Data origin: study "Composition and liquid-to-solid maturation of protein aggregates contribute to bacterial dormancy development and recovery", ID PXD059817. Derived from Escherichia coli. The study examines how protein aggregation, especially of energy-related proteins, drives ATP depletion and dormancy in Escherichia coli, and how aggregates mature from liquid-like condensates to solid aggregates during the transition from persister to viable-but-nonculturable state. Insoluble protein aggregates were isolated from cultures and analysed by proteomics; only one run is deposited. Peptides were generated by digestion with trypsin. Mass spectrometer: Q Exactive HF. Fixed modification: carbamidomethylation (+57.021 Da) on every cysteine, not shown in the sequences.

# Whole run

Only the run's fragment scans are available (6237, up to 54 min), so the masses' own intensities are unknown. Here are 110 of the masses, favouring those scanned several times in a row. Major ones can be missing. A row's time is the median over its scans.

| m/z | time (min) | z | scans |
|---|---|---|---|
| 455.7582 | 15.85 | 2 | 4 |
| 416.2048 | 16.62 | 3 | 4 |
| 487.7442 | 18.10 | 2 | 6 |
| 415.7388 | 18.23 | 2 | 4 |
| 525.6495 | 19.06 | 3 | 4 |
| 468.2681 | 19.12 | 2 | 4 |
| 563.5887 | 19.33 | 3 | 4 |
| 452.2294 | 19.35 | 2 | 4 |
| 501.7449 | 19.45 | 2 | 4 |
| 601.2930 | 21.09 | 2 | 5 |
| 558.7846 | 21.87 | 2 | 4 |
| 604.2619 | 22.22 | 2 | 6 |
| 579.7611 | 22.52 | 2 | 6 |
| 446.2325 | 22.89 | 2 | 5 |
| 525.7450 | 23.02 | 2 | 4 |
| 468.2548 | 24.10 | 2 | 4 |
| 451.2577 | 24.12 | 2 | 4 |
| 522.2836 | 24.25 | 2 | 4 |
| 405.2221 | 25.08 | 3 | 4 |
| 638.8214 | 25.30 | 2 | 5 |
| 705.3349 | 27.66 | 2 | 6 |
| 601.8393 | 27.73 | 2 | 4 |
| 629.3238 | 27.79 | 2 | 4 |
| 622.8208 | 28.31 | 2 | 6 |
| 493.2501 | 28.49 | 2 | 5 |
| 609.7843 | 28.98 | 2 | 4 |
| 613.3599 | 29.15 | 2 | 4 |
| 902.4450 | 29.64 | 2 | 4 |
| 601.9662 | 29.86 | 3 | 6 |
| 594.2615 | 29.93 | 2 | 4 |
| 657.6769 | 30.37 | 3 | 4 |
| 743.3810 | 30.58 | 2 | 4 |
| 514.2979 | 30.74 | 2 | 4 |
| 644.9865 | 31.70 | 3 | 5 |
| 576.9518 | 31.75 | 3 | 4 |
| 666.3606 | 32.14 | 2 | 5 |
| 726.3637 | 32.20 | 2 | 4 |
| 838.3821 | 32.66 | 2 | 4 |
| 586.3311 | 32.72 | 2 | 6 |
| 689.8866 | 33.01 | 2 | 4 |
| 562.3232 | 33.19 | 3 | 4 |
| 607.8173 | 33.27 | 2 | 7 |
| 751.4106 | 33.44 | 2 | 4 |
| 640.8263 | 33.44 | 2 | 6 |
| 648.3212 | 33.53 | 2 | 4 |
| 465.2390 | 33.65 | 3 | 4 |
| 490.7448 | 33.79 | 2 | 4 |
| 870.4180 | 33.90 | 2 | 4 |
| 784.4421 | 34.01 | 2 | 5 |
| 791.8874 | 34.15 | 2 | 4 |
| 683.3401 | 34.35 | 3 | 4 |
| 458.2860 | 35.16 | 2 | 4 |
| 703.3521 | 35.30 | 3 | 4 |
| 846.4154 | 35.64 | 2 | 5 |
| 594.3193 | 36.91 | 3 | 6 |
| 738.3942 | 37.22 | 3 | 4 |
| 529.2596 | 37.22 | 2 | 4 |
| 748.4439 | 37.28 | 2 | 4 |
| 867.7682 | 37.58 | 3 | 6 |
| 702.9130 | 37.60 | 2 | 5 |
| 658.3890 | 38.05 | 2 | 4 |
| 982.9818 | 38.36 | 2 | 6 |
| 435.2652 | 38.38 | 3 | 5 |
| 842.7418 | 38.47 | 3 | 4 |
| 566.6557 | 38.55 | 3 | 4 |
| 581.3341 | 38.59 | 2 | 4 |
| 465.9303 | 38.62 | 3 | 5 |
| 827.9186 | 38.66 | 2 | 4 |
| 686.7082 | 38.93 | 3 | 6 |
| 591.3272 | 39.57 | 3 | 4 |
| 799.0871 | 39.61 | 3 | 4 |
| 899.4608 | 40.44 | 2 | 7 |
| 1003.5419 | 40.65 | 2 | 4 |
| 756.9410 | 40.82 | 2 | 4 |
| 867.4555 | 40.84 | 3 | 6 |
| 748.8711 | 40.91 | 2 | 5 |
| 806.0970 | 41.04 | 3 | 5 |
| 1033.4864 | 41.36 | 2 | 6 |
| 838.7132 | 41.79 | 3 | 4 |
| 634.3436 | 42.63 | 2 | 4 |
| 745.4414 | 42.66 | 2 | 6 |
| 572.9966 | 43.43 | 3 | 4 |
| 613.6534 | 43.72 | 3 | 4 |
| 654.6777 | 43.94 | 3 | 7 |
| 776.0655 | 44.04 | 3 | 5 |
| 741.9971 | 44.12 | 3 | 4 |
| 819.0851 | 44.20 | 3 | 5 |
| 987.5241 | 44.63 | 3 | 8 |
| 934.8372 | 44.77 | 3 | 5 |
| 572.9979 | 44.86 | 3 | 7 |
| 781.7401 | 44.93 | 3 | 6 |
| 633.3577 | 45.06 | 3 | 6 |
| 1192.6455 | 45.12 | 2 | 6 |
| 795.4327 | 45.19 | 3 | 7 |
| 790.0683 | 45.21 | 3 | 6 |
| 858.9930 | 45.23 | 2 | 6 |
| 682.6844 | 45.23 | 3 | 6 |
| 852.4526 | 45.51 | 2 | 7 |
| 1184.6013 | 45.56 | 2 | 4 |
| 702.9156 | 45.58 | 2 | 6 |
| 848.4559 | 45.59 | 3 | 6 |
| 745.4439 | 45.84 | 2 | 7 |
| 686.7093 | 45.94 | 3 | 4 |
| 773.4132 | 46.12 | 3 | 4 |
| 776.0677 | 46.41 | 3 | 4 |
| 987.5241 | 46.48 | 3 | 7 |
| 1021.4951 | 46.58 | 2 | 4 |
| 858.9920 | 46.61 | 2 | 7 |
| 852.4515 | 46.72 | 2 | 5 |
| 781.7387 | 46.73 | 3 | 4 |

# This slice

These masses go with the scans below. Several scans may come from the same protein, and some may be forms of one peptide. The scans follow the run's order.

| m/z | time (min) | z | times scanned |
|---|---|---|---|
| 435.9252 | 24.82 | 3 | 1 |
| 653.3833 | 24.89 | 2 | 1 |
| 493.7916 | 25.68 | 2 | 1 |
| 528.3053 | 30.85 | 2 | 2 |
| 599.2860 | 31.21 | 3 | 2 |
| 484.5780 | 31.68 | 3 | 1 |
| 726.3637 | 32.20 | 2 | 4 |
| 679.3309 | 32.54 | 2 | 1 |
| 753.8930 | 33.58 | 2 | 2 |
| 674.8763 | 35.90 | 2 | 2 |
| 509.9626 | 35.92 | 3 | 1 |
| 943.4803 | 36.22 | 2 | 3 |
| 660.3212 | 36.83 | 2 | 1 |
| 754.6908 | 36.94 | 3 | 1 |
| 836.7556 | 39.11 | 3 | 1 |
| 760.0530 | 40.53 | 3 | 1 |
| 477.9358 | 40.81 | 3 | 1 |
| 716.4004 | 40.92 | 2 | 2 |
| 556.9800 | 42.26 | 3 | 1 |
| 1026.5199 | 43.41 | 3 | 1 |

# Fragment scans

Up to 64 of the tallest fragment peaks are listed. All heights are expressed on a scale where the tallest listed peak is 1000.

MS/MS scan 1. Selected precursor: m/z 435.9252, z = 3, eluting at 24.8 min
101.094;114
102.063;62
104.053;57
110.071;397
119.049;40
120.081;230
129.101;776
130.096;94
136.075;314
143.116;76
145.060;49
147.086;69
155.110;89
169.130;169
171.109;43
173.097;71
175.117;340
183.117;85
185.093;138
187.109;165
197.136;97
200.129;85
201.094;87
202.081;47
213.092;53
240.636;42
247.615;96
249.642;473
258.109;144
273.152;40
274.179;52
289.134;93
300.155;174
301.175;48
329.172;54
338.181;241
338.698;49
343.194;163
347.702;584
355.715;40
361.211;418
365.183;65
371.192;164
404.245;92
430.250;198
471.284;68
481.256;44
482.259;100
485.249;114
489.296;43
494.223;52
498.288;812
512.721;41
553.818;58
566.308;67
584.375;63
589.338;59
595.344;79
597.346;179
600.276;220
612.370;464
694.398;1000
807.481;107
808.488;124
Annotation:
- 175.117: y1 +R
- 249.642: y4++ +HSV
- 597.346: y5 +V
- 694.398: y6 +P
- 347.702: y6++
- 807.481: y7 +I
- 404.245: y7++
- 489.296: y9++ +GI
- 553.818: y10++ +E
- 589.338: y11++ +A
- 612.370: b6
- 808.488: b8 +PV
- 240.636: y4-H2O++
- 338.698: y6-H2O++
- 185.093: b4-NH3++
- 482.259: b5-NH3
- 595.344: b6-NH3
- 584.375: a6
- 430.250: prec-NH3+++
- 187.109: internal-SV
- 258.109: internal-AEG
- 300.155: internal-EGI
- 371.192: internal-AEGI
- 110.071: immonium H
ID: KAEGIIPVHSVR
Confidence: 99%
Alternative assignments: none in contention
From: Arabinose import ATP-binding protein AraG (araG, P0AAF5)

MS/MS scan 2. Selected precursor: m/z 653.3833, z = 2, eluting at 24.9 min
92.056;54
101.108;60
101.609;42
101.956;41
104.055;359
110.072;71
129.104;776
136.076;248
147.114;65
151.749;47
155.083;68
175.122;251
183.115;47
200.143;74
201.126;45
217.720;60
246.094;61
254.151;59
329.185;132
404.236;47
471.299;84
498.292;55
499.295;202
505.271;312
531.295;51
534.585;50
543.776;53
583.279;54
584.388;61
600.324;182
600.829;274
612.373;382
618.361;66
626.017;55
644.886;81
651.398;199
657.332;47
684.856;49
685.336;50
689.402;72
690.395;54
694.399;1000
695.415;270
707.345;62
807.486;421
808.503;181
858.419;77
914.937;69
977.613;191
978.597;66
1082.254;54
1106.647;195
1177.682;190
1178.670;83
The same neutral mass as scan 1, at another charge and at about the same time. The peaks in common include scan 1's b6, b8, y1, y6 and y7.
Annotation:
- 175.122: y1 +R
- 498.292: y4 +HSV
- 694.399: y6 +PV
- 807.486: y7 +I
- 977.613: y9 +GI
- 1106.647: y10 +E
- 1177.682: y11 +A
- 200.143: b2 +KA
- 329.185: b3 +E
- 499.295: b5 +GI
- 612.373: b6 +I
- 808.503: b8 +PV
- 183.115: b2-NH3
- 101.108: a1
- 471.299: a5
- 644.886: prec-NH3++
- 110.072: immonium H
ID: KAEGIIPVHSVR
Confidence: 99%
Alternative assignments: none in contention
From: Arabinose import ATP-binding protein AraG (araG, P0AAF5)

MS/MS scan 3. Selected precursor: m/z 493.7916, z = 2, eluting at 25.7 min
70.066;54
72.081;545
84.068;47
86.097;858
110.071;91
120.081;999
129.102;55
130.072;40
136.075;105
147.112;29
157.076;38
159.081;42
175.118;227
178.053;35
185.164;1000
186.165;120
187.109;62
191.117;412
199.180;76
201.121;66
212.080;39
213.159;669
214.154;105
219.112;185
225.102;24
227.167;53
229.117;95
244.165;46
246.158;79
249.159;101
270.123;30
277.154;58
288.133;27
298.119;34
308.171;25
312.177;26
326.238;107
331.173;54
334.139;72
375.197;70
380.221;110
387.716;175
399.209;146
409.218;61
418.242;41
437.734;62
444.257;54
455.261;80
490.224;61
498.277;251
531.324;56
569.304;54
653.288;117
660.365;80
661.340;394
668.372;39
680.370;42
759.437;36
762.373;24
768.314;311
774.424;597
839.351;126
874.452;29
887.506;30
Annotation:
- 175.118: y1 +R
- 312.177: y2 +H
- 399.209: y3 +S
- 498.277: y4 +V
- 661.340: y5 +Y
- 331.173: y5++
- 774.424: y6 +L
- 387.716: y6++
- 887.506: y7 +I
- 444.257: y7++
- 213.159: b2 +VI
- 185.164: a2
- 187.109: internal-VS
- 249.159: internal-LY-CO
- 277.154: internal-LY
- 72.081: immonium V
- 86.097: immonium L/I
- 110.071: immonium H
- 136.075: immonium Y
- 186.165: a2 isotope
ID: VILYVSHR
Confidence: 99%
Alternative assignments: none in contention
From: Arabinose import ATP-binding protein AraG (araG, P0AAF5)

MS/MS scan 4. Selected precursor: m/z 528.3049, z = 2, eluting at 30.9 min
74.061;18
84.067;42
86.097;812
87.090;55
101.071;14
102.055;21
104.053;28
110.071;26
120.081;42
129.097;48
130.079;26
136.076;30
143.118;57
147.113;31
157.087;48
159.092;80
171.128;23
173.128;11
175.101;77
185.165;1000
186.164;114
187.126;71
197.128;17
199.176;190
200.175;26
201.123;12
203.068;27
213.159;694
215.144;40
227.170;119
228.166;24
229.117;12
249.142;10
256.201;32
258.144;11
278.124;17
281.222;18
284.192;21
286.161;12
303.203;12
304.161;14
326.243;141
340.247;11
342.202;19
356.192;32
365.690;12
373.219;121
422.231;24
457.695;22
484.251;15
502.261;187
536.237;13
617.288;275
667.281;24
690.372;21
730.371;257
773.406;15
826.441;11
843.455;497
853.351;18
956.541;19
Annotation:
- 373.219: y3 +PTR
- 502.261: y4 +E
- 617.288: y5 +D
- 730.371: y6 +L
- 365.690: y6++
- 843.455: y7 +L
- 422.231: y7++
- 956.541: y8 +I
- 213.159: b2 +VI
- 326.243: b3 +L
- 356.192: y3-NH3
- 484.251: y4-H2O
- 185.165: a2
- 201.123: internal-LD-CO
- 229.117: internal-LD
- 342.202: internal-LLD
- 74.061: immonium T
- 86.097: immonium L/I
- 102.055: immonium E
ID: VILLDEPTR
Confidence: 99%
Alternative assignments: none in contention
From: Arabinose import ATP-binding protein AraG (araG, P0AAF5) (or a close relative)

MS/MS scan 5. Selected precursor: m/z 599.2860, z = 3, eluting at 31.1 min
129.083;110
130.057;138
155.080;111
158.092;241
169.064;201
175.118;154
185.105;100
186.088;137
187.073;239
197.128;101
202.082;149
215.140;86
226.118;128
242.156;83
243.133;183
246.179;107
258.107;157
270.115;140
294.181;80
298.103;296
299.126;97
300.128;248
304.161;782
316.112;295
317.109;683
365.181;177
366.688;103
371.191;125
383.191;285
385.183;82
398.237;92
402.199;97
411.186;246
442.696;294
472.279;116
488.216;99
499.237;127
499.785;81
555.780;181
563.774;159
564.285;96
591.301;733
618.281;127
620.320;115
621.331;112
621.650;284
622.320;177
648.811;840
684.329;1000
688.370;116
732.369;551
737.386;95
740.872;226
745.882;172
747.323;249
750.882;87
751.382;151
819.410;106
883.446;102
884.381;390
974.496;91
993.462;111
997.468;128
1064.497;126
Annotation:
- 175.118: y1 +R
- 304.161: y2 +E
- 618.281: y5 +QAD
- 747.323: y6 +E
- 884.381: y7 +H
- 442.696: y7++
- 997.468: y8 +L
- 499.237: y8++
- 555.780: y9++ +L
- 648.811: y11++ +GE
- 684.329: y12++ +A
- 740.872: y13++ +I
- 187.073: b2 +EG
- 316.112: b3 +E
- 158.092: y1-NH3
- 298.103: b3-H2O
- 411.186: b4-H2O
- 215.140: internal-EI-CO
- 243.133: internal-EI
- 258.107: internal-EQ
- 371.191: internal-GEIA
ID: EGEIAGELLHEQADER
Confidence: 99%
Alternative assignments: none in contention
From: Arabinose import ATP-binding protein AraG (araG, P0AAF5)

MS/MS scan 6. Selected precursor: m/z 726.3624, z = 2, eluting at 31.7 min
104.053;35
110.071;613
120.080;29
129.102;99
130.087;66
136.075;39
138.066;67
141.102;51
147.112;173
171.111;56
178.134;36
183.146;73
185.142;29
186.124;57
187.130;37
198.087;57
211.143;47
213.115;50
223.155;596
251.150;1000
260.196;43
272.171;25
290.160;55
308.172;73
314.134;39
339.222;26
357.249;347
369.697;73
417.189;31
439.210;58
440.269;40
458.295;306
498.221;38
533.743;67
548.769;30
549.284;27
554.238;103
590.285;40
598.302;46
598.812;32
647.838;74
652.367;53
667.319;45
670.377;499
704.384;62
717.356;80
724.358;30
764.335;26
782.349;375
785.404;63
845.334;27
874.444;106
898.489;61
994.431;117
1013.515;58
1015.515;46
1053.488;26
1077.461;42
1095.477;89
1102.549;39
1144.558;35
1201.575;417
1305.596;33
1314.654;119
Annotation:
- 147.112: y1 +K
- 260.196: y2 +L
- 357.249: y3 +P
- 458.295: y4 +T
- 670.377: y6 +PD
- 785.404: y7 +D
- 898.489: y8 +I
- 1013.515: y9 +D
- 1144.558: y10 +M
- 1201.575: y11 +G
- 1314.654: y12 +L
- 251.150: b2 +HL
- 308.172: b3 +G
- 439.210: b4 +M
- 554.238: b5 +D
- 667.319: b6 +I
- 782.349: b7 +D
- 994.431: b9 +PD
- 1095.477: b10 +T
- 1305.596: b12 +PL
- 129.102: y1-H2O
- 130.087: y1-NH3
- 652.367: y6-H2O
- 290.160: b3-H2O
- 764.335: b7-H2O
- 1077.461: b10-H2O
- 223.155: a2
- 717.356: prec-H2O++
- 171.111: internal-LG
- 211.143: internal-PL
- 314.134: internal-PDT
- 104.053: immonium M
- 110.071: immonium H
ID: HLGMDIDPDTPLK
Confidence: 99%
Alternative assignments: none in contention
From: Arabinose import ATP-binding protein AraG (araG, P0AAF5)

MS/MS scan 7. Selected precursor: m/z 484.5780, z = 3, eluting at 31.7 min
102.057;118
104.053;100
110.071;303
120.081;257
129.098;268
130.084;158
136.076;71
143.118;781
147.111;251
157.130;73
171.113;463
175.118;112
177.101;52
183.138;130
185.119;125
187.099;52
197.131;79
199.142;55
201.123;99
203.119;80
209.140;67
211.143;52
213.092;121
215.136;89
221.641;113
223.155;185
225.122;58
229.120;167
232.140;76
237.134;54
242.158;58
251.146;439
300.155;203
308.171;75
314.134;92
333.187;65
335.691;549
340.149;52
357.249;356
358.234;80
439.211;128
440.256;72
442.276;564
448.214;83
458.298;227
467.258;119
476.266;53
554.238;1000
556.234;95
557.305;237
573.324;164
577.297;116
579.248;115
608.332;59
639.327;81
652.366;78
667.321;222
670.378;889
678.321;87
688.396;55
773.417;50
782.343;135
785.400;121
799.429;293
The same neutral mass as scan 6, in a different charge state and at about the same time. Shared peaks include scan 6's b5, b6, b7, y1, y3, y4, y6 and y7.
Annotation:
- 147.111: y1 +K
- 357.249: y3 +PL
- 458.298: y4 +T
- 573.324: y5 +D
- 670.378: y6 +P
- 335.691: y6++
- 785.400: y7 +D
- 251.146: b2 +HL
- 308.171: b3 +G
- 439.211: b4 +M
- 554.238: b5 +D
- 667.321: b6 +I
- 782.343: b7 +D
- 130.084: y1-NH3
- 652.366: y6-H2O
- 223.155: a2
- 639.327: a6
- 143.118: internal-LG-CO
- 171.113: internal-LG
- 201.123: internal-DI-CO
- 211.143: internal-PL
- 229.120: internal-DI
- 314.134: internal-PDT
- 104.053: immonium M
- 110.071: immonium H
ID: HLGMDIDPDTPLK
Confidence: 99%
Alternative assignments: none in contention
From: Arabinose import ATP-binding protein AraG (araG, P0AAF5)

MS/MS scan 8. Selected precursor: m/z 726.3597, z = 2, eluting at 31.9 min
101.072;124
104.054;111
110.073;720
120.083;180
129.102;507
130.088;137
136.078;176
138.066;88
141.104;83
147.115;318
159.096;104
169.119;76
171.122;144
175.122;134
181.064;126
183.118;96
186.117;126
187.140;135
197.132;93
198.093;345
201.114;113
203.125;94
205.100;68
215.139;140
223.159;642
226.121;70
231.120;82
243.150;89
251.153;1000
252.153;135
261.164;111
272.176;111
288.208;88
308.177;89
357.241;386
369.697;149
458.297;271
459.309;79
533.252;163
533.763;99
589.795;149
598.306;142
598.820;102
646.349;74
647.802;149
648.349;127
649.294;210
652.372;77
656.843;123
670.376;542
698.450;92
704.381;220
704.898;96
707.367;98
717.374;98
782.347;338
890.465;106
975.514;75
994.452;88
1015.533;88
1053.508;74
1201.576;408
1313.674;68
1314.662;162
Same precursor as scan 6 and at about the same time. The peaks in common include that scan's b2, b3, b7, y1, y4, y6, y11 and y12.
Annotation:
- 147.115: y1 +K
- 458.297: y4 +TPL
- 670.376: y6 +PD
- 1201.576: y11
- 1314.662: y12 +L
- 251.153: b2 +HL
- 308.177: b3 +G
- 782.347: b7
- 129.102: y1-H2O
- 130.088: y1-NH3
- 652.372: y6-H2O
- 223.159: a2
- 104.054: immonium M
- 110.073: immonium H
ID: HLGMDIDPDTPLK
Confidence: 99%
Alternative assignments: none in contention
From: Arabinose import ATP-binding protein AraG (araG, P0AAF5)

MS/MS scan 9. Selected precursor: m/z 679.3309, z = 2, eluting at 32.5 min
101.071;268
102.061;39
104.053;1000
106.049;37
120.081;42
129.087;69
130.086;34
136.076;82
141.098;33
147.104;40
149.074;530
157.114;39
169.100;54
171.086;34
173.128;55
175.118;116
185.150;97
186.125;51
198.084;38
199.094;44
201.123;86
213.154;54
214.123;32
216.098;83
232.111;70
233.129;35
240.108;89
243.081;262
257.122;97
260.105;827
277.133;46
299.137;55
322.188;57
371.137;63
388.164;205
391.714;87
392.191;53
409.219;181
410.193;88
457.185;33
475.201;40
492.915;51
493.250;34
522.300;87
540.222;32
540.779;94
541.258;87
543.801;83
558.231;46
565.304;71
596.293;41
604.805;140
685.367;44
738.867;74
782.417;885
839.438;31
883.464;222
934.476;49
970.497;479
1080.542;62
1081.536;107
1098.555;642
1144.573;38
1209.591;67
Annotation:
- 175.118: y1 +R
- 322.188: y2 +F
- 409.219: y3 +S
- 522.300: y4 +L
- 685.367: y5 +Y
- 782.417: y6 +P
- 391.714: y6++
- 883.464: y7 +T
- 970.497: y8 +S
- 1098.555: y9 +Q
- 260.105: b2 +MQ
- 388.164: b3 +Q
- 392.191: y3-NH3
- 1080.542: y9-H2O
- 1081.536: y9-NH3
- 540.779: y9-H2O++
- 1209.591: y10-NH3
- 604.805: y10-H2O++
- 243.081: b2-NH3
- 371.137: b3-NH3
- 457.185: b4-H2O
- 558.231: b5-H2O
- 232.111: a2
- 173.128: internal-LS-CO
- 201.123: internal-LS
- 216.098: internal-QS
- 257.122: internal-QQ
- 101.071: immonium Q
- 104.053: immonium M
- 120.081: immonium F
- 136.076: immonium Y
ID: MQQSTPYLSFR
Confidence: 99%
Alternative assignments: none in contention
From: Arabinose import ATP-binding protein AraG (araG, P0AAF5)

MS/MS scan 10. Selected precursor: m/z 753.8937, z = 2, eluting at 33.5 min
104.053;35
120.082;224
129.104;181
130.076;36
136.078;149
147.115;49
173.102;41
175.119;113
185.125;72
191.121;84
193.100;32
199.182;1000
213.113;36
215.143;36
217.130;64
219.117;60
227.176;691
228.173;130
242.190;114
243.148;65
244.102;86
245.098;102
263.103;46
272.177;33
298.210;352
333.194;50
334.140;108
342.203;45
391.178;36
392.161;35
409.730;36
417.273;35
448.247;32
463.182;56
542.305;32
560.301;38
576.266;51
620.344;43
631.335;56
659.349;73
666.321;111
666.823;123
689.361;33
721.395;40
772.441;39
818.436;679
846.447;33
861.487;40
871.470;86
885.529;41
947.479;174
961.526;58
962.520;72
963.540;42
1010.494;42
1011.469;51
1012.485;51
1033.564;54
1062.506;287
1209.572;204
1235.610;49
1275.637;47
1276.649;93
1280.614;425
Annotation:
- 175.119: y1 +R
- 333.194: y3 +SA
- 620.344: y6 +SSL
- 721.395: y7 +T
- 818.436: y8 +P
- 409.730: y8++
- 947.479: y9 +E
- 1062.506: y10 +D
- 1209.572: y11 +F
- 1280.614: y12 +A
- 227.176: b2 +II
- 298.210: b3 +A
- 560.301: b5 +FD
- 689.361: b6 +E
- 542.305: b5-H2O
- 199.182: a2
- 263.103: internal-FD
- 334.140: internal-AFD
- 463.182: internal-AFDE
- 120.082: immonium F
ID: IIAFDEPTSSLSAR
Confidence: 99%
Alternative assignments: none in contention
From: Arabinose import ATP-binding protein AraG (araG, P0AAF5)

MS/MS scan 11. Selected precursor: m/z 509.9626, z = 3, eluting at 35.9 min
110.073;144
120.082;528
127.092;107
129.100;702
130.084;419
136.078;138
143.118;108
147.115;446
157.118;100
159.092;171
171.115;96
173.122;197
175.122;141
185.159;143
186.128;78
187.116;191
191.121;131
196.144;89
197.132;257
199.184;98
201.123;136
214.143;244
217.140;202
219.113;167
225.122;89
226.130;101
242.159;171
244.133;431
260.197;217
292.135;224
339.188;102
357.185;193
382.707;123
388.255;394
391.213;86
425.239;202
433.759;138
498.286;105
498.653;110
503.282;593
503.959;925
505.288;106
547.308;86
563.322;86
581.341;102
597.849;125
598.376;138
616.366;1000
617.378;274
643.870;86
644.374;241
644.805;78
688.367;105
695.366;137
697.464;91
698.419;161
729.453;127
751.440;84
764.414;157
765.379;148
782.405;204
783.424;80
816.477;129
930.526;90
Annotation:
- 147.115: y1 +K
- 260.197: y2 +L
- 388.255: y4 +GA
- 503.282: y5 +D
- 616.366: y6 +L
- 729.453: y7 +L
- 816.477: y8 +S
- 930.526: y9 +N
- 643.870: y12++ +DKL
- 130.084: y1-NH3
- 225.122: b2-NH3
- 695.366: b6-NH3
- 782.405: b7-NH3
- 391.213: b7-H2O++
- 503.959: prec-H2O+++
ID: QLDKLNSLLDGALK
Confidence: 99%
Alternative assignments: none in contention
From: Uncharacterized protein YggE (yggE, P0ADS7)

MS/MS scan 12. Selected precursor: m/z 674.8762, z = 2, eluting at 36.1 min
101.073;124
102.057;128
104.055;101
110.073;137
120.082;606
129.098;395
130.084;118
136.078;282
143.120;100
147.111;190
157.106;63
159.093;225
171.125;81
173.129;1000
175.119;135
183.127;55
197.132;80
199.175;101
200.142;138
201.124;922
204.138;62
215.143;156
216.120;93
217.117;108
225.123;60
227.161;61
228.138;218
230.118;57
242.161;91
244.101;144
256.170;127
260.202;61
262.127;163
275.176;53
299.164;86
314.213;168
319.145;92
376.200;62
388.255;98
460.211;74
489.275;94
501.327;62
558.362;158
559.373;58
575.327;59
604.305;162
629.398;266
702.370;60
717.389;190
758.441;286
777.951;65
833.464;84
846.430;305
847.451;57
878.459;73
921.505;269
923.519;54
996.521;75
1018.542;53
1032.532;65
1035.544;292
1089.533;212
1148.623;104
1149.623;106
Annotation:
- 147.111: y1 +K
- 260.202: y2 +L
- 388.255: y3 +Q
- 558.362: y5 +GL
- 629.398: y6 +A
- 758.441: y7 +E
- 921.505: y8 +Y
- 1035.544: y9 +N
- 1148.623: y10 +L
- 201.124: b2 +SL
- 314.213: b3 +L
- 130.084: y1-NH3
- 173.129: a2
- 136.078: immonium Y
- 1149.623: y10 isotope
ID: SLLNYEAGLQLK
Confidence: 99%
Alternative assignments: none in contention
From: Arabinose import ATP-binding protein AraG (araG, P0AAF5)

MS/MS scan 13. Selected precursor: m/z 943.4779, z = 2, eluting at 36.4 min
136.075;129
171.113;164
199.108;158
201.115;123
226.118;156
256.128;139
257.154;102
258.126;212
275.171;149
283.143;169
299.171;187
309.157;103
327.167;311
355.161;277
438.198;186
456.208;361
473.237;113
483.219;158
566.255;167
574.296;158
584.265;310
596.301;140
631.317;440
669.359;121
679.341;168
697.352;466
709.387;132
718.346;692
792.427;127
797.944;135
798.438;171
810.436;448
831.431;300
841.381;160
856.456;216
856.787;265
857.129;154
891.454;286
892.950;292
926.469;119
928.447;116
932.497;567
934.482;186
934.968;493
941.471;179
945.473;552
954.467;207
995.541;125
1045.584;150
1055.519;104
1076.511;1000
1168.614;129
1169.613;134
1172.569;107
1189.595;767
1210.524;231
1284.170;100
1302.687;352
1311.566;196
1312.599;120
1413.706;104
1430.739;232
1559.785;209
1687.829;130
Annotation:
- 275.171: y2 +QK
- 574.296: y5 +GNQ
- 631.317: y6 +G
- 718.346: y7 +S
- 831.431: y8 +L
- 945.473: y9 +N
- 473.237: y9++
- 1076.511: y10 +M
- 1189.595: y11 +I
- 1302.687: y12 +L
- 1430.739: y13 +Q
- 1559.785: y14 +E
- 1687.829: y16 +GA
- 892.950: y17++ +P
- 199.108: b2 +TP
- 256.128: b3 +G
- 327.167: b4 +A
- 456.208: b5 +E
- 584.265: b6 +Q
- 697.352: b7 +L
- 810.436: b8 +I
- 941.471: b9 +M
- 1055.519: b10 +N
- 1168.614: b11 +L
- 928.447: y9-NH3
- 1172.569: y11-NH3
- 1413.706: y13-NH3
- 309.157: b4-H2O
- 438.198: b5-H2O
- 566.255: b6-H2O
- 679.341: b7-H2O
- 792.427: b8-H2O
- 171.113: a2
- 299.171: a4
- 669.359: a7
- 934.482: prec-H2O++
- 934.968: prec-NH3++
- 226.118: internal-PGA
- 355.161: internal-PGAE
- 483.219: internal-PGAEQ
- 596.301: internal-PGAEQL
- 1169.613: b11 isotope
ID: TPGAEQLIMNLSGGNQQK
Confidence: 99%
Alternative assignments: none in contention
From: Arabinose import ATP-binding protein AraG (araG, P0AAF5)
Probably co-isolated: SVMIDASHLPFAQNISR/2 at m/z 943.48, with b8 841.381, y8 932.497, b9 954.467, y9 1045.584

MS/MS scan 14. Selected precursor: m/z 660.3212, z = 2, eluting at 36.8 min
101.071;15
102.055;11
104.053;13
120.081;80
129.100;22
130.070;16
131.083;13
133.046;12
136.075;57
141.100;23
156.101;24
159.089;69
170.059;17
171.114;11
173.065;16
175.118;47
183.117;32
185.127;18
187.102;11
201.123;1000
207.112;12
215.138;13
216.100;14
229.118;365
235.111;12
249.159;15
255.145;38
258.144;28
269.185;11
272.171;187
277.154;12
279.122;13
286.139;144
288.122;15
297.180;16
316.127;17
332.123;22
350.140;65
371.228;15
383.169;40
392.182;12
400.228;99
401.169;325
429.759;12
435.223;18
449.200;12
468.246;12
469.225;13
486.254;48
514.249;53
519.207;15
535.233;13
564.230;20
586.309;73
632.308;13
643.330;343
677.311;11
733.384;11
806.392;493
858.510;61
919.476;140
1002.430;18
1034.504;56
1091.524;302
Annotation:
- 175.118: y1 +R
- 272.171: y2 +P
- 400.228: y3 +Q
- 586.309: y4 +W
- 643.330: y5 +G
- 806.392: y6 +Y
- 919.476: y7 +I
- 1034.504: y8 +D
- 1091.524: y9 +G
- 229.118: b2 +DI
- 286.139: b3 +G
- 401.169: b4 +D
- 514.249: b5 +I
- 677.311: b6 +Y
- 255.145: y2-NH3
- 201.123: a2
- 258.144: a3
- 486.254: a5
- 171.114: internal-IG
- 249.159: internal-IY-CO
- 277.154: internal-IY
- 392.182: internal-DIY
- 449.200: internal-GDIY
- 101.071: immonium Q
- 136.075: immonium Y
- 159.089: immonium W
ID: DIGDIYGWQPR
Confidence: 99%
Alternative assignments: none in contention
From: Arabinose import ATP-binding protein AraG (araG, P0AAF5)

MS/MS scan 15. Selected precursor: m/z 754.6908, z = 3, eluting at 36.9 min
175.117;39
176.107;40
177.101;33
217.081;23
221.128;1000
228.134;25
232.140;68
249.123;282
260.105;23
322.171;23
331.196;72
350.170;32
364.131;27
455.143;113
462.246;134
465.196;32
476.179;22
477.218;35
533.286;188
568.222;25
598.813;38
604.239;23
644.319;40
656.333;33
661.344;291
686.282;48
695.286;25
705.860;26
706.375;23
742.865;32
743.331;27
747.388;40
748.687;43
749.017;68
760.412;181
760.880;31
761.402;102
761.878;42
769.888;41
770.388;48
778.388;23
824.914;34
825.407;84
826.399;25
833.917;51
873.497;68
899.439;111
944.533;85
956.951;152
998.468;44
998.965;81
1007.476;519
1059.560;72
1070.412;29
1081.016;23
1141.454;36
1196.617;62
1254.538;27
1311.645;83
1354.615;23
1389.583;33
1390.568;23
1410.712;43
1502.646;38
Annotation:
- 175.117: y1 +R
- 232.140: y2 +G
- 462.246: y4 +MV
- 533.286: y5 +A
- 661.344: y6 +Q
- 760.412: y7 +V
- 873.497: y8 +L
- 944.533: y9 +A
- 1059.560: y10 +D
- 1196.617: y11 +H
- 598.813: y11++
- 1311.645: y12 +D
- 1410.712: y13 +V
- 705.860: y13++
- 769.888: y14++ +Q
- 833.917: y15++ +Q
- 899.439: y16++ +M
- 956.951: y17++ +D
- 1007.476: y18++ +T
- 1081.016: y19++ +F
- 249.123: b2 +TF
- 350.170: b3 +T
- 465.196: b4 +D
- 1389.583: b12
- 695.286: b12++
- 1502.646: b13 +L
- 644.319: y6-NH3
- 760.880: y14-H2O++
- 824.914: y15-H2O++
- 825.407: y15-NH3++
- 998.468: y18-H2O++
- 998.965: y18-NH3++
- 686.282: b12-H2O++
- 221.128: a2
- 748.687: prec-H2O+++
- 749.017: prec-NH3+++
- 217.081: internal-TD
- 228.134: internal-QV
- 260.105: internal-MQ
- 476.179: internal-TDMQ
- 770.388: y14++ isotope
ID: TFTDMQQVDHDALVQAMVGR
Confidence: 99%
Alternative assignments: none in contention
From: Arabinose import ATP-binding protein AraG (araG, P0AAF5)

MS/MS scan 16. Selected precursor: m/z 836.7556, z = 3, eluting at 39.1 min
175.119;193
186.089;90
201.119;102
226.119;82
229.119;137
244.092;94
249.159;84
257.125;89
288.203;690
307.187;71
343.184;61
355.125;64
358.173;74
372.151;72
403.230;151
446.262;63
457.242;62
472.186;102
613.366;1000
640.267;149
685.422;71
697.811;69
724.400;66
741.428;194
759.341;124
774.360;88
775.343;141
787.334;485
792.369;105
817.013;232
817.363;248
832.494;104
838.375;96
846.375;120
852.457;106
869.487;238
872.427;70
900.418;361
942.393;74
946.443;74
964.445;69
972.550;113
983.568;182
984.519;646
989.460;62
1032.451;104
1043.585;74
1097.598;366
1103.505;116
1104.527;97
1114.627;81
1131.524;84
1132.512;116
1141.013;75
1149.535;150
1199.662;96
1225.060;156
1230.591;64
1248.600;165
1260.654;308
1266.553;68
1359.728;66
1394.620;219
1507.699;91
Annotation:
- 175.119: y1 +R
- 288.203: y2 +I
- 403.230: y3 +D
- 613.366: y5 +PI
- 307.187: y5++
- 741.428: y6 +Q
- 869.487: y7 +Q
- 984.519: y8 +D
- 1097.598: y9 +I
- 1260.654: y10 +Y
- 1359.728: y11 +V
- 792.369: b8
- 964.445: b10 +TA
- 1149.535: b12 +GQ
- 1248.600: b13 +V
- 724.400: y6-NH3
- 852.457: y7-NH3
- 774.360: b8-H2O
- 775.343: b8-NH3
- 946.443: b10-H2O
- 1131.524: b12-H2O
- 1132.512: b12-NH3
- 1230.591: b13-H2O
- 186.089: internal-GQ
- 226.119: internal-QP
- 229.119: internal-ID
- 244.092: internal-DQ
- 257.125: internal-QQ
- 358.173: internal-TAGQ
- 372.151: internal-DQQ
ID: GMFGGTQITAGQVYIDQQPIDIR
Confidence: 99%
Alternative assignments: none in contention
From: Arabinose import ATP-binding protein AraG (araG, P0AAF5)

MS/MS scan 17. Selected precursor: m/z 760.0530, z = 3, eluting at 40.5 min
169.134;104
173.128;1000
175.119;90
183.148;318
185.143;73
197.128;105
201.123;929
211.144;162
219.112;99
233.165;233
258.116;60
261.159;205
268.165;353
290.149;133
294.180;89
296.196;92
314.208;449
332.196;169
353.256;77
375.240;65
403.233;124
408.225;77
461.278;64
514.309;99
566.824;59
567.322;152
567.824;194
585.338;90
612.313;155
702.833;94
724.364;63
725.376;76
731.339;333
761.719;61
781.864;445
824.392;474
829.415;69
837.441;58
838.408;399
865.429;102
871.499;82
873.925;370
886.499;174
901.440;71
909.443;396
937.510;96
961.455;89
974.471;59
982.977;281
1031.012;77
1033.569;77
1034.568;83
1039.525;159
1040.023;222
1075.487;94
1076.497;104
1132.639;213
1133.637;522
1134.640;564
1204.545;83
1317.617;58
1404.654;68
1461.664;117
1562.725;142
Annotation:
- 294.180: y2 +FK
- 408.225: y3 +N
- 612.313: y5 +GF
- 824.392: y7 +PD
- 961.455: y8 +H
- 1075.487: y9 +N
- 1204.545: y10 +E
- 1317.617: y11 +L
- 1404.654: y12 +S
- 702.833: y12++
- 1461.664: y13 +G
- 731.339: y13++
- 1562.725: y14 +T
- 781.864: y14++
- 838.408: y15++ +L
- 873.925: y16++ +A
- 909.443: y17++ +A
- 982.977: y18++ +F
- 1039.525: y19++ +L
- 201.123: b2 +TV
- 314.208: b3 +L
- 461.278: b4 +F
- 974.471: y18-NH3++
- 1031.012: y19-NH3++
- 296.196: b3-H2O
- 514.309: b5-H2O
- 585.338: b6-H2O
- 173.128: a2
- 219.112: internal-FA
- 233.165: internal-LF-CO
- 261.159: internal-LF
- 290.149: internal-FAA
- 332.196: internal-LFA
- 403.233: internal-LFAA
- 1040.023: y19++ isotope
- 1076.497: y9 isotope
ID: TVLFAALTGSLENHPDGFNFK
Confidence: 99%
Alternative assignments: none in contention
From: Inhibitor of vertebrate lysozyme (ivy, P0AD60)

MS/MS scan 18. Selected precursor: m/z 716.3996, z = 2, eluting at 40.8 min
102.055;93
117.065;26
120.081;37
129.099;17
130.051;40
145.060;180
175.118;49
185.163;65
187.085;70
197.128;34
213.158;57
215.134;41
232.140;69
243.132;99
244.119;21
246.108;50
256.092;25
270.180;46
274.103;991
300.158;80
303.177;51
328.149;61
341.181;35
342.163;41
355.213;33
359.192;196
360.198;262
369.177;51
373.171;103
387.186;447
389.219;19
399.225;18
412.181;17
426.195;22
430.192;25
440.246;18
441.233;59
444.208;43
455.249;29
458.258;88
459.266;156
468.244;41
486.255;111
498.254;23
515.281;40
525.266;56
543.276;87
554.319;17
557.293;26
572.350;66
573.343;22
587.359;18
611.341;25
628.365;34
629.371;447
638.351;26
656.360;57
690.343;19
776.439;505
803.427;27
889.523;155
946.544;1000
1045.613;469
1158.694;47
Annotation:
- 175.118: y1 +R
- 232.140: y2 +G
- 303.177: y3 +A
- 360.198: y4 +G
- 459.266: y5 +V
- 572.350: y6 +L
- 629.371: y7 +G
- 776.439: y8 +F
- 889.523: y9 +L
- 946.544: y10 +G
- 1045.613: y11 +V
- 1158.694: y12 +I
- 145.060: b2 +SG
- 274.103: b3 +E
- 387.186: b4 +I
- 486.255: b5 +V
- 543.276: b6 +G
- 656.360: b7 +L
- 803.427: b8 +F
- 256.092: b3-H2O
- 369.177: b4-H2O
- 468.244: b5-H2O
- 525.266: b6-H2O
- 638.351: b7-H2O
- 117.065: a2
- 246.108: a3
- 359.192: a4
- 458.258: a5
- 515.281: a6
- 628.365: a7
- 185.163: internal-IV-CO
- 213.158: internal-IV
- 243.132: internal-EI
- 270.180: internal-IVG
- 399.225: internal-GEIV
- 102.055: immonium E
- 120.081: immonium F
ID: SGEIVGLFGLVGAGR
Confidence: 99%
Alternative assignments: none in contention
From: Arabinose import ATP-binding protein AraG (araG, P0AAF5)

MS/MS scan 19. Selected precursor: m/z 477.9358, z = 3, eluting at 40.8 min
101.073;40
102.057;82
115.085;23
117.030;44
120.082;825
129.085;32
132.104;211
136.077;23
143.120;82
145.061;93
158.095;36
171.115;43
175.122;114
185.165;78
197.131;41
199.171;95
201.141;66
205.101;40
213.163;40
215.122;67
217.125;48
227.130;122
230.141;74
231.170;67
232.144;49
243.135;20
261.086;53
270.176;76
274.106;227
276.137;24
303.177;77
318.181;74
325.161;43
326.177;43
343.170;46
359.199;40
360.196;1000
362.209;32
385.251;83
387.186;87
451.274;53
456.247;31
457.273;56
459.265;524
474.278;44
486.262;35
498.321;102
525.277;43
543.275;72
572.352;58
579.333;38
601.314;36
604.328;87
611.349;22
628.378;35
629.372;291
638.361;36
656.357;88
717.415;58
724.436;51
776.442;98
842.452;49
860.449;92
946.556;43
The same neutral mass as scan 18, in a different charge state and at about the same time. Shared peaks include that scan's y2, y3, y4, y5, y6, y7, y8 and y10.
Annotation:
- 175.122: y1 +R
- 232.144: y2 +G
- 303.177: y3 +A
- 360.196: y4 +G
- 459.265: y5 +V
- 230.141: y5++
- 572.352: y6 +L
- 629.372: y7 +G
- 776.442: y8 +F
- 946.556: y10 +GL
- 145.061: b2 +SG
- 274.106: b3 +E
- 387.186: b4 +I
- 486.262: b5 +V
- 543.275: b6 +G
- 656.357: b7 +L
- 860.449: b9 +FG
- 158.095: y1-NH3
- 343.170: y4-NH3
- 638.361: b7-H2O
- 842.452: b9-H2O
- 243.135: internal-EI
- 318.181: internal-GLF
- 120.082: immonium F
ID: SGEIVGLFGLVGAGR
Confidence: 99%
Alternative assignments: none in contention
From: Arabinose import ATP-binding protein AraG (araG, P0AAF5)

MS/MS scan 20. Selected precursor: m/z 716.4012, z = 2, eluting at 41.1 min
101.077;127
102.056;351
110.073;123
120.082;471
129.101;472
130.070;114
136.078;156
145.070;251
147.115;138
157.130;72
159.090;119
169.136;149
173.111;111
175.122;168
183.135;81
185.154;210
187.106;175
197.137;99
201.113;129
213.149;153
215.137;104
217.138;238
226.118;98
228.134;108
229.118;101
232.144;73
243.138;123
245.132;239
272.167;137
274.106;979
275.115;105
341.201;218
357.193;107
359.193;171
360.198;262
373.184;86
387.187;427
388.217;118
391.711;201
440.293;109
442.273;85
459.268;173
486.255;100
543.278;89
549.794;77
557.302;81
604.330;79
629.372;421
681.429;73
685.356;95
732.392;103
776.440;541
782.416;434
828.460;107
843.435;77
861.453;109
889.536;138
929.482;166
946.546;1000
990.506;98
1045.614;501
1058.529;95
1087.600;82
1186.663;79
The same neutral mass as scan 19, in a different charge state and at about the same time. Shared peaks include scan 19's b4, b5, b6, y4, y5, y7, y8 and y10.
Annotation:
- 360.198: y4
- 459.268: y5 +V
- 629.372: y7 +GL
- 776.440: y8 +F
- 946.546: y10 +GL
- 1045.614: y11 +V
- 274.106: b3 +SGE
- 387.187: b4 +I
- 486.255: b5 +V
- 543.278: b6 +G
- 359.193: a4
- 228.134: internal-VGA
- 102.056: immonium E
- 120.082: immonium F
ID: SGEIVGLFGLVGAGR
Confidence: 99%
Alternative assignments: none in contention
From: Arabinose import ATP-binding protein AraG (araG, P0AAF5)

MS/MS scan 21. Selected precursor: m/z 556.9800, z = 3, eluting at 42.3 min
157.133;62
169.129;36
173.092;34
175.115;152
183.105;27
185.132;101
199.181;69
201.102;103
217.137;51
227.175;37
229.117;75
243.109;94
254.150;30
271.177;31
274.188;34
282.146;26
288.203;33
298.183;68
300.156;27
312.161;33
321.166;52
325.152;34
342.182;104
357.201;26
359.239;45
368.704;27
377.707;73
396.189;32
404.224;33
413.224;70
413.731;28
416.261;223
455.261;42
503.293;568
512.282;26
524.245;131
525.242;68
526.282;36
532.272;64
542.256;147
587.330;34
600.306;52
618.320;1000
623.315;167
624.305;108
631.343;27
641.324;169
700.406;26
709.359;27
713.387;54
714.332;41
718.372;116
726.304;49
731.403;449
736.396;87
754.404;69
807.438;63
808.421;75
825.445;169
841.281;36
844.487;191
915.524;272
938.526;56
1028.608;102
Annotation:
- 288.203: y2 +LR
- 359.239: y3 +A
- 416.261: y4 +G
- 503.293: y5 +S
- 618.320: y6 +D
- 731.403: y7 +L
- 844.487: y8 +L
- 915.524: y9 +A
- 1028.608: y10 +I
- 300.156: b3 +EAV
- 542.256: b5 +NQ
- 641.324: b6 +V
- 754.404: b7 +I
- 825.445: b8 +A
- 938.526: b9 +L
- 271.177: y2-NH3
- 600.306: y6-H2O
- 713.387: y7-H2O
- 357.201: y7-H2O++
- 282.146: b3-H2O
- 396.189: b4-H2O
- 524.245: b5-H2O
- 623.315: b6-H2O
- 736.396: b7-H2O
- 807.438: b8-H2O
- 808.421: b8-NH3
- 173.092: a2
- 199.181: internal-LL-CO
- 227.175: internal-LL
- 229.117: internal-LD
- 243.109: internal-NQ
- 455.261: internal-NQVI
ID: EAVNQVIALLDSGALR
Confidence: 99%
Alternative assignments: none in contention
From: 2,3,4,5-tetrahydropyridine-2,6-dicarboxylate N-succinyltransferase (dapD, Q8X8Y7)

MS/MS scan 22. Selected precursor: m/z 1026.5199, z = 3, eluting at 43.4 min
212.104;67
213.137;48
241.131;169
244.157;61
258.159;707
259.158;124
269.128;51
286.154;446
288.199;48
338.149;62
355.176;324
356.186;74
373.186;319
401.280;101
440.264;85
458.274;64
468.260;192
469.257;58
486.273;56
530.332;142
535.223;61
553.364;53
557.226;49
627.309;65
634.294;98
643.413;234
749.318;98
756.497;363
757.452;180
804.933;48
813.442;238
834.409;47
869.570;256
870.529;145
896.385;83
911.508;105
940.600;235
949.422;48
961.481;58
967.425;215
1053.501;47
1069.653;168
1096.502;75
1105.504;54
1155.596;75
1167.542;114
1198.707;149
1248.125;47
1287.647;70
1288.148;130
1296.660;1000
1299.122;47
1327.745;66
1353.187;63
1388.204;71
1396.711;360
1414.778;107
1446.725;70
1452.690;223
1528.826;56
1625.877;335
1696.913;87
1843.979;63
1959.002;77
Annotation:
- 288.199: y2 +LR
- 530.332: y4 +EI
- 643.413: y5 +L
- 756.497: y6 +I
- 869.570: y7 +I
- 1069.653: y9 +EA
- 1198.707: y10 +E
- 1327.745: y11 +E
- 1414.778: y12 +S
- 1528.826: y13 +N
- 1625.877: y14 +P
- 813.442: y14++
- 1696.913: y15 +A
- 1843.979: y16 +F
- 1959.002: y17 +D
- 1248.125: y23++
- 1296.660: y24++ +P
- 1353.187: y25++ +L
- 1396.711: y26++ +S
- 286.154: b2 +WV
- 373.186: b3 +S
- 486.273: b4 +L
- 1452.690: b14
- 804.933: y14-NH3++
- 1287.647: y24-H2O++
- 1288.148: y24-NH3++
- 1388.204: y26-NH3++
- 355.176: b3-H2O
- 468.260: b4-H2O
- 258.159: a2
- 458.274: a4
- 212.104: internal-PN
- 535.223: internal-PGEGGH
ID: WVSLPGEGGHVDFAPNSEEEAIILEILR
Confidence: 99%
Alternative assignments: none in contention
From: Glucokinase (glk, P0A6V9)

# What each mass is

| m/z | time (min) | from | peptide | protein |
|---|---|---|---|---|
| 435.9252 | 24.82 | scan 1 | KAEGIIPVHSVR | araG |
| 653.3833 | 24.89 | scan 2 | KAEGIIPVHSVR | araG |
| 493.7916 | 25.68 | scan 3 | VILYVSHR | araG |
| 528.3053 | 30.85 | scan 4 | VILLDEPTR | araG (or a close relative) |
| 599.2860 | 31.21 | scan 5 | EGEIAGELLHEQADER | araG |
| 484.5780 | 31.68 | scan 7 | HLGMDIDPDTPLK | araG |
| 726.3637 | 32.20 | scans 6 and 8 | HLGMDIDPDTPLK | araG |
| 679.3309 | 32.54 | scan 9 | MQQSTPYLSFR | araG |
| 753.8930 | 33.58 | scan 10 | IIAFDEPTSSLSAR | araG |
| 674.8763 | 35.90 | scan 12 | SLLNYEAGLQLK | araG |
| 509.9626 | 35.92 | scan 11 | QLDKLNSLLDGALK | yggE |
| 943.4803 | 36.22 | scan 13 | TPGAEQLIMNLSGGNQQK | araG |
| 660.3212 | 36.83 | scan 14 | DIGDIYGWQPR | araG |
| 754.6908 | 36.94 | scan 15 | TFTDMQQVDHDALVQAMVGR | araG |
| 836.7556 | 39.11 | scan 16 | GMFGGTQITAGQVYIDQQPIDIR | araG |
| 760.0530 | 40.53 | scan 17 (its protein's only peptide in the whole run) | TVLFAALTGSLENHPDGFNFK | ivy (rests on one peptide) |
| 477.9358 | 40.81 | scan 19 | SGEIVGLFGLVGAGR | araG |
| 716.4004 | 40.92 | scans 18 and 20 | SGEIVGLFGLVGAGR | araG |
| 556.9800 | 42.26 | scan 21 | EAVNQVIALLDSGALR | dapD |
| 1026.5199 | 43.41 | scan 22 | WVSLPGEGGHVDFAPNSEEEAIILEILR | glk |

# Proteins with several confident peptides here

- Scans 1, 2, 3, 4, 5, 6, 7, 8, 9, 10, 12, 13, 14, 15, 16, 18, 19 and 20: 13 peptides of Arabinose import ATP-binding protein AraG (araG, P0AAF5). These scans cover residues 1-11, 118-142, 164-177, 195-202, 224-254, 281-295, 301-323, 341-352, 390-407, 420-428 and 474-489 of its 504 residues. 1 of the peptides could also come from a close relative.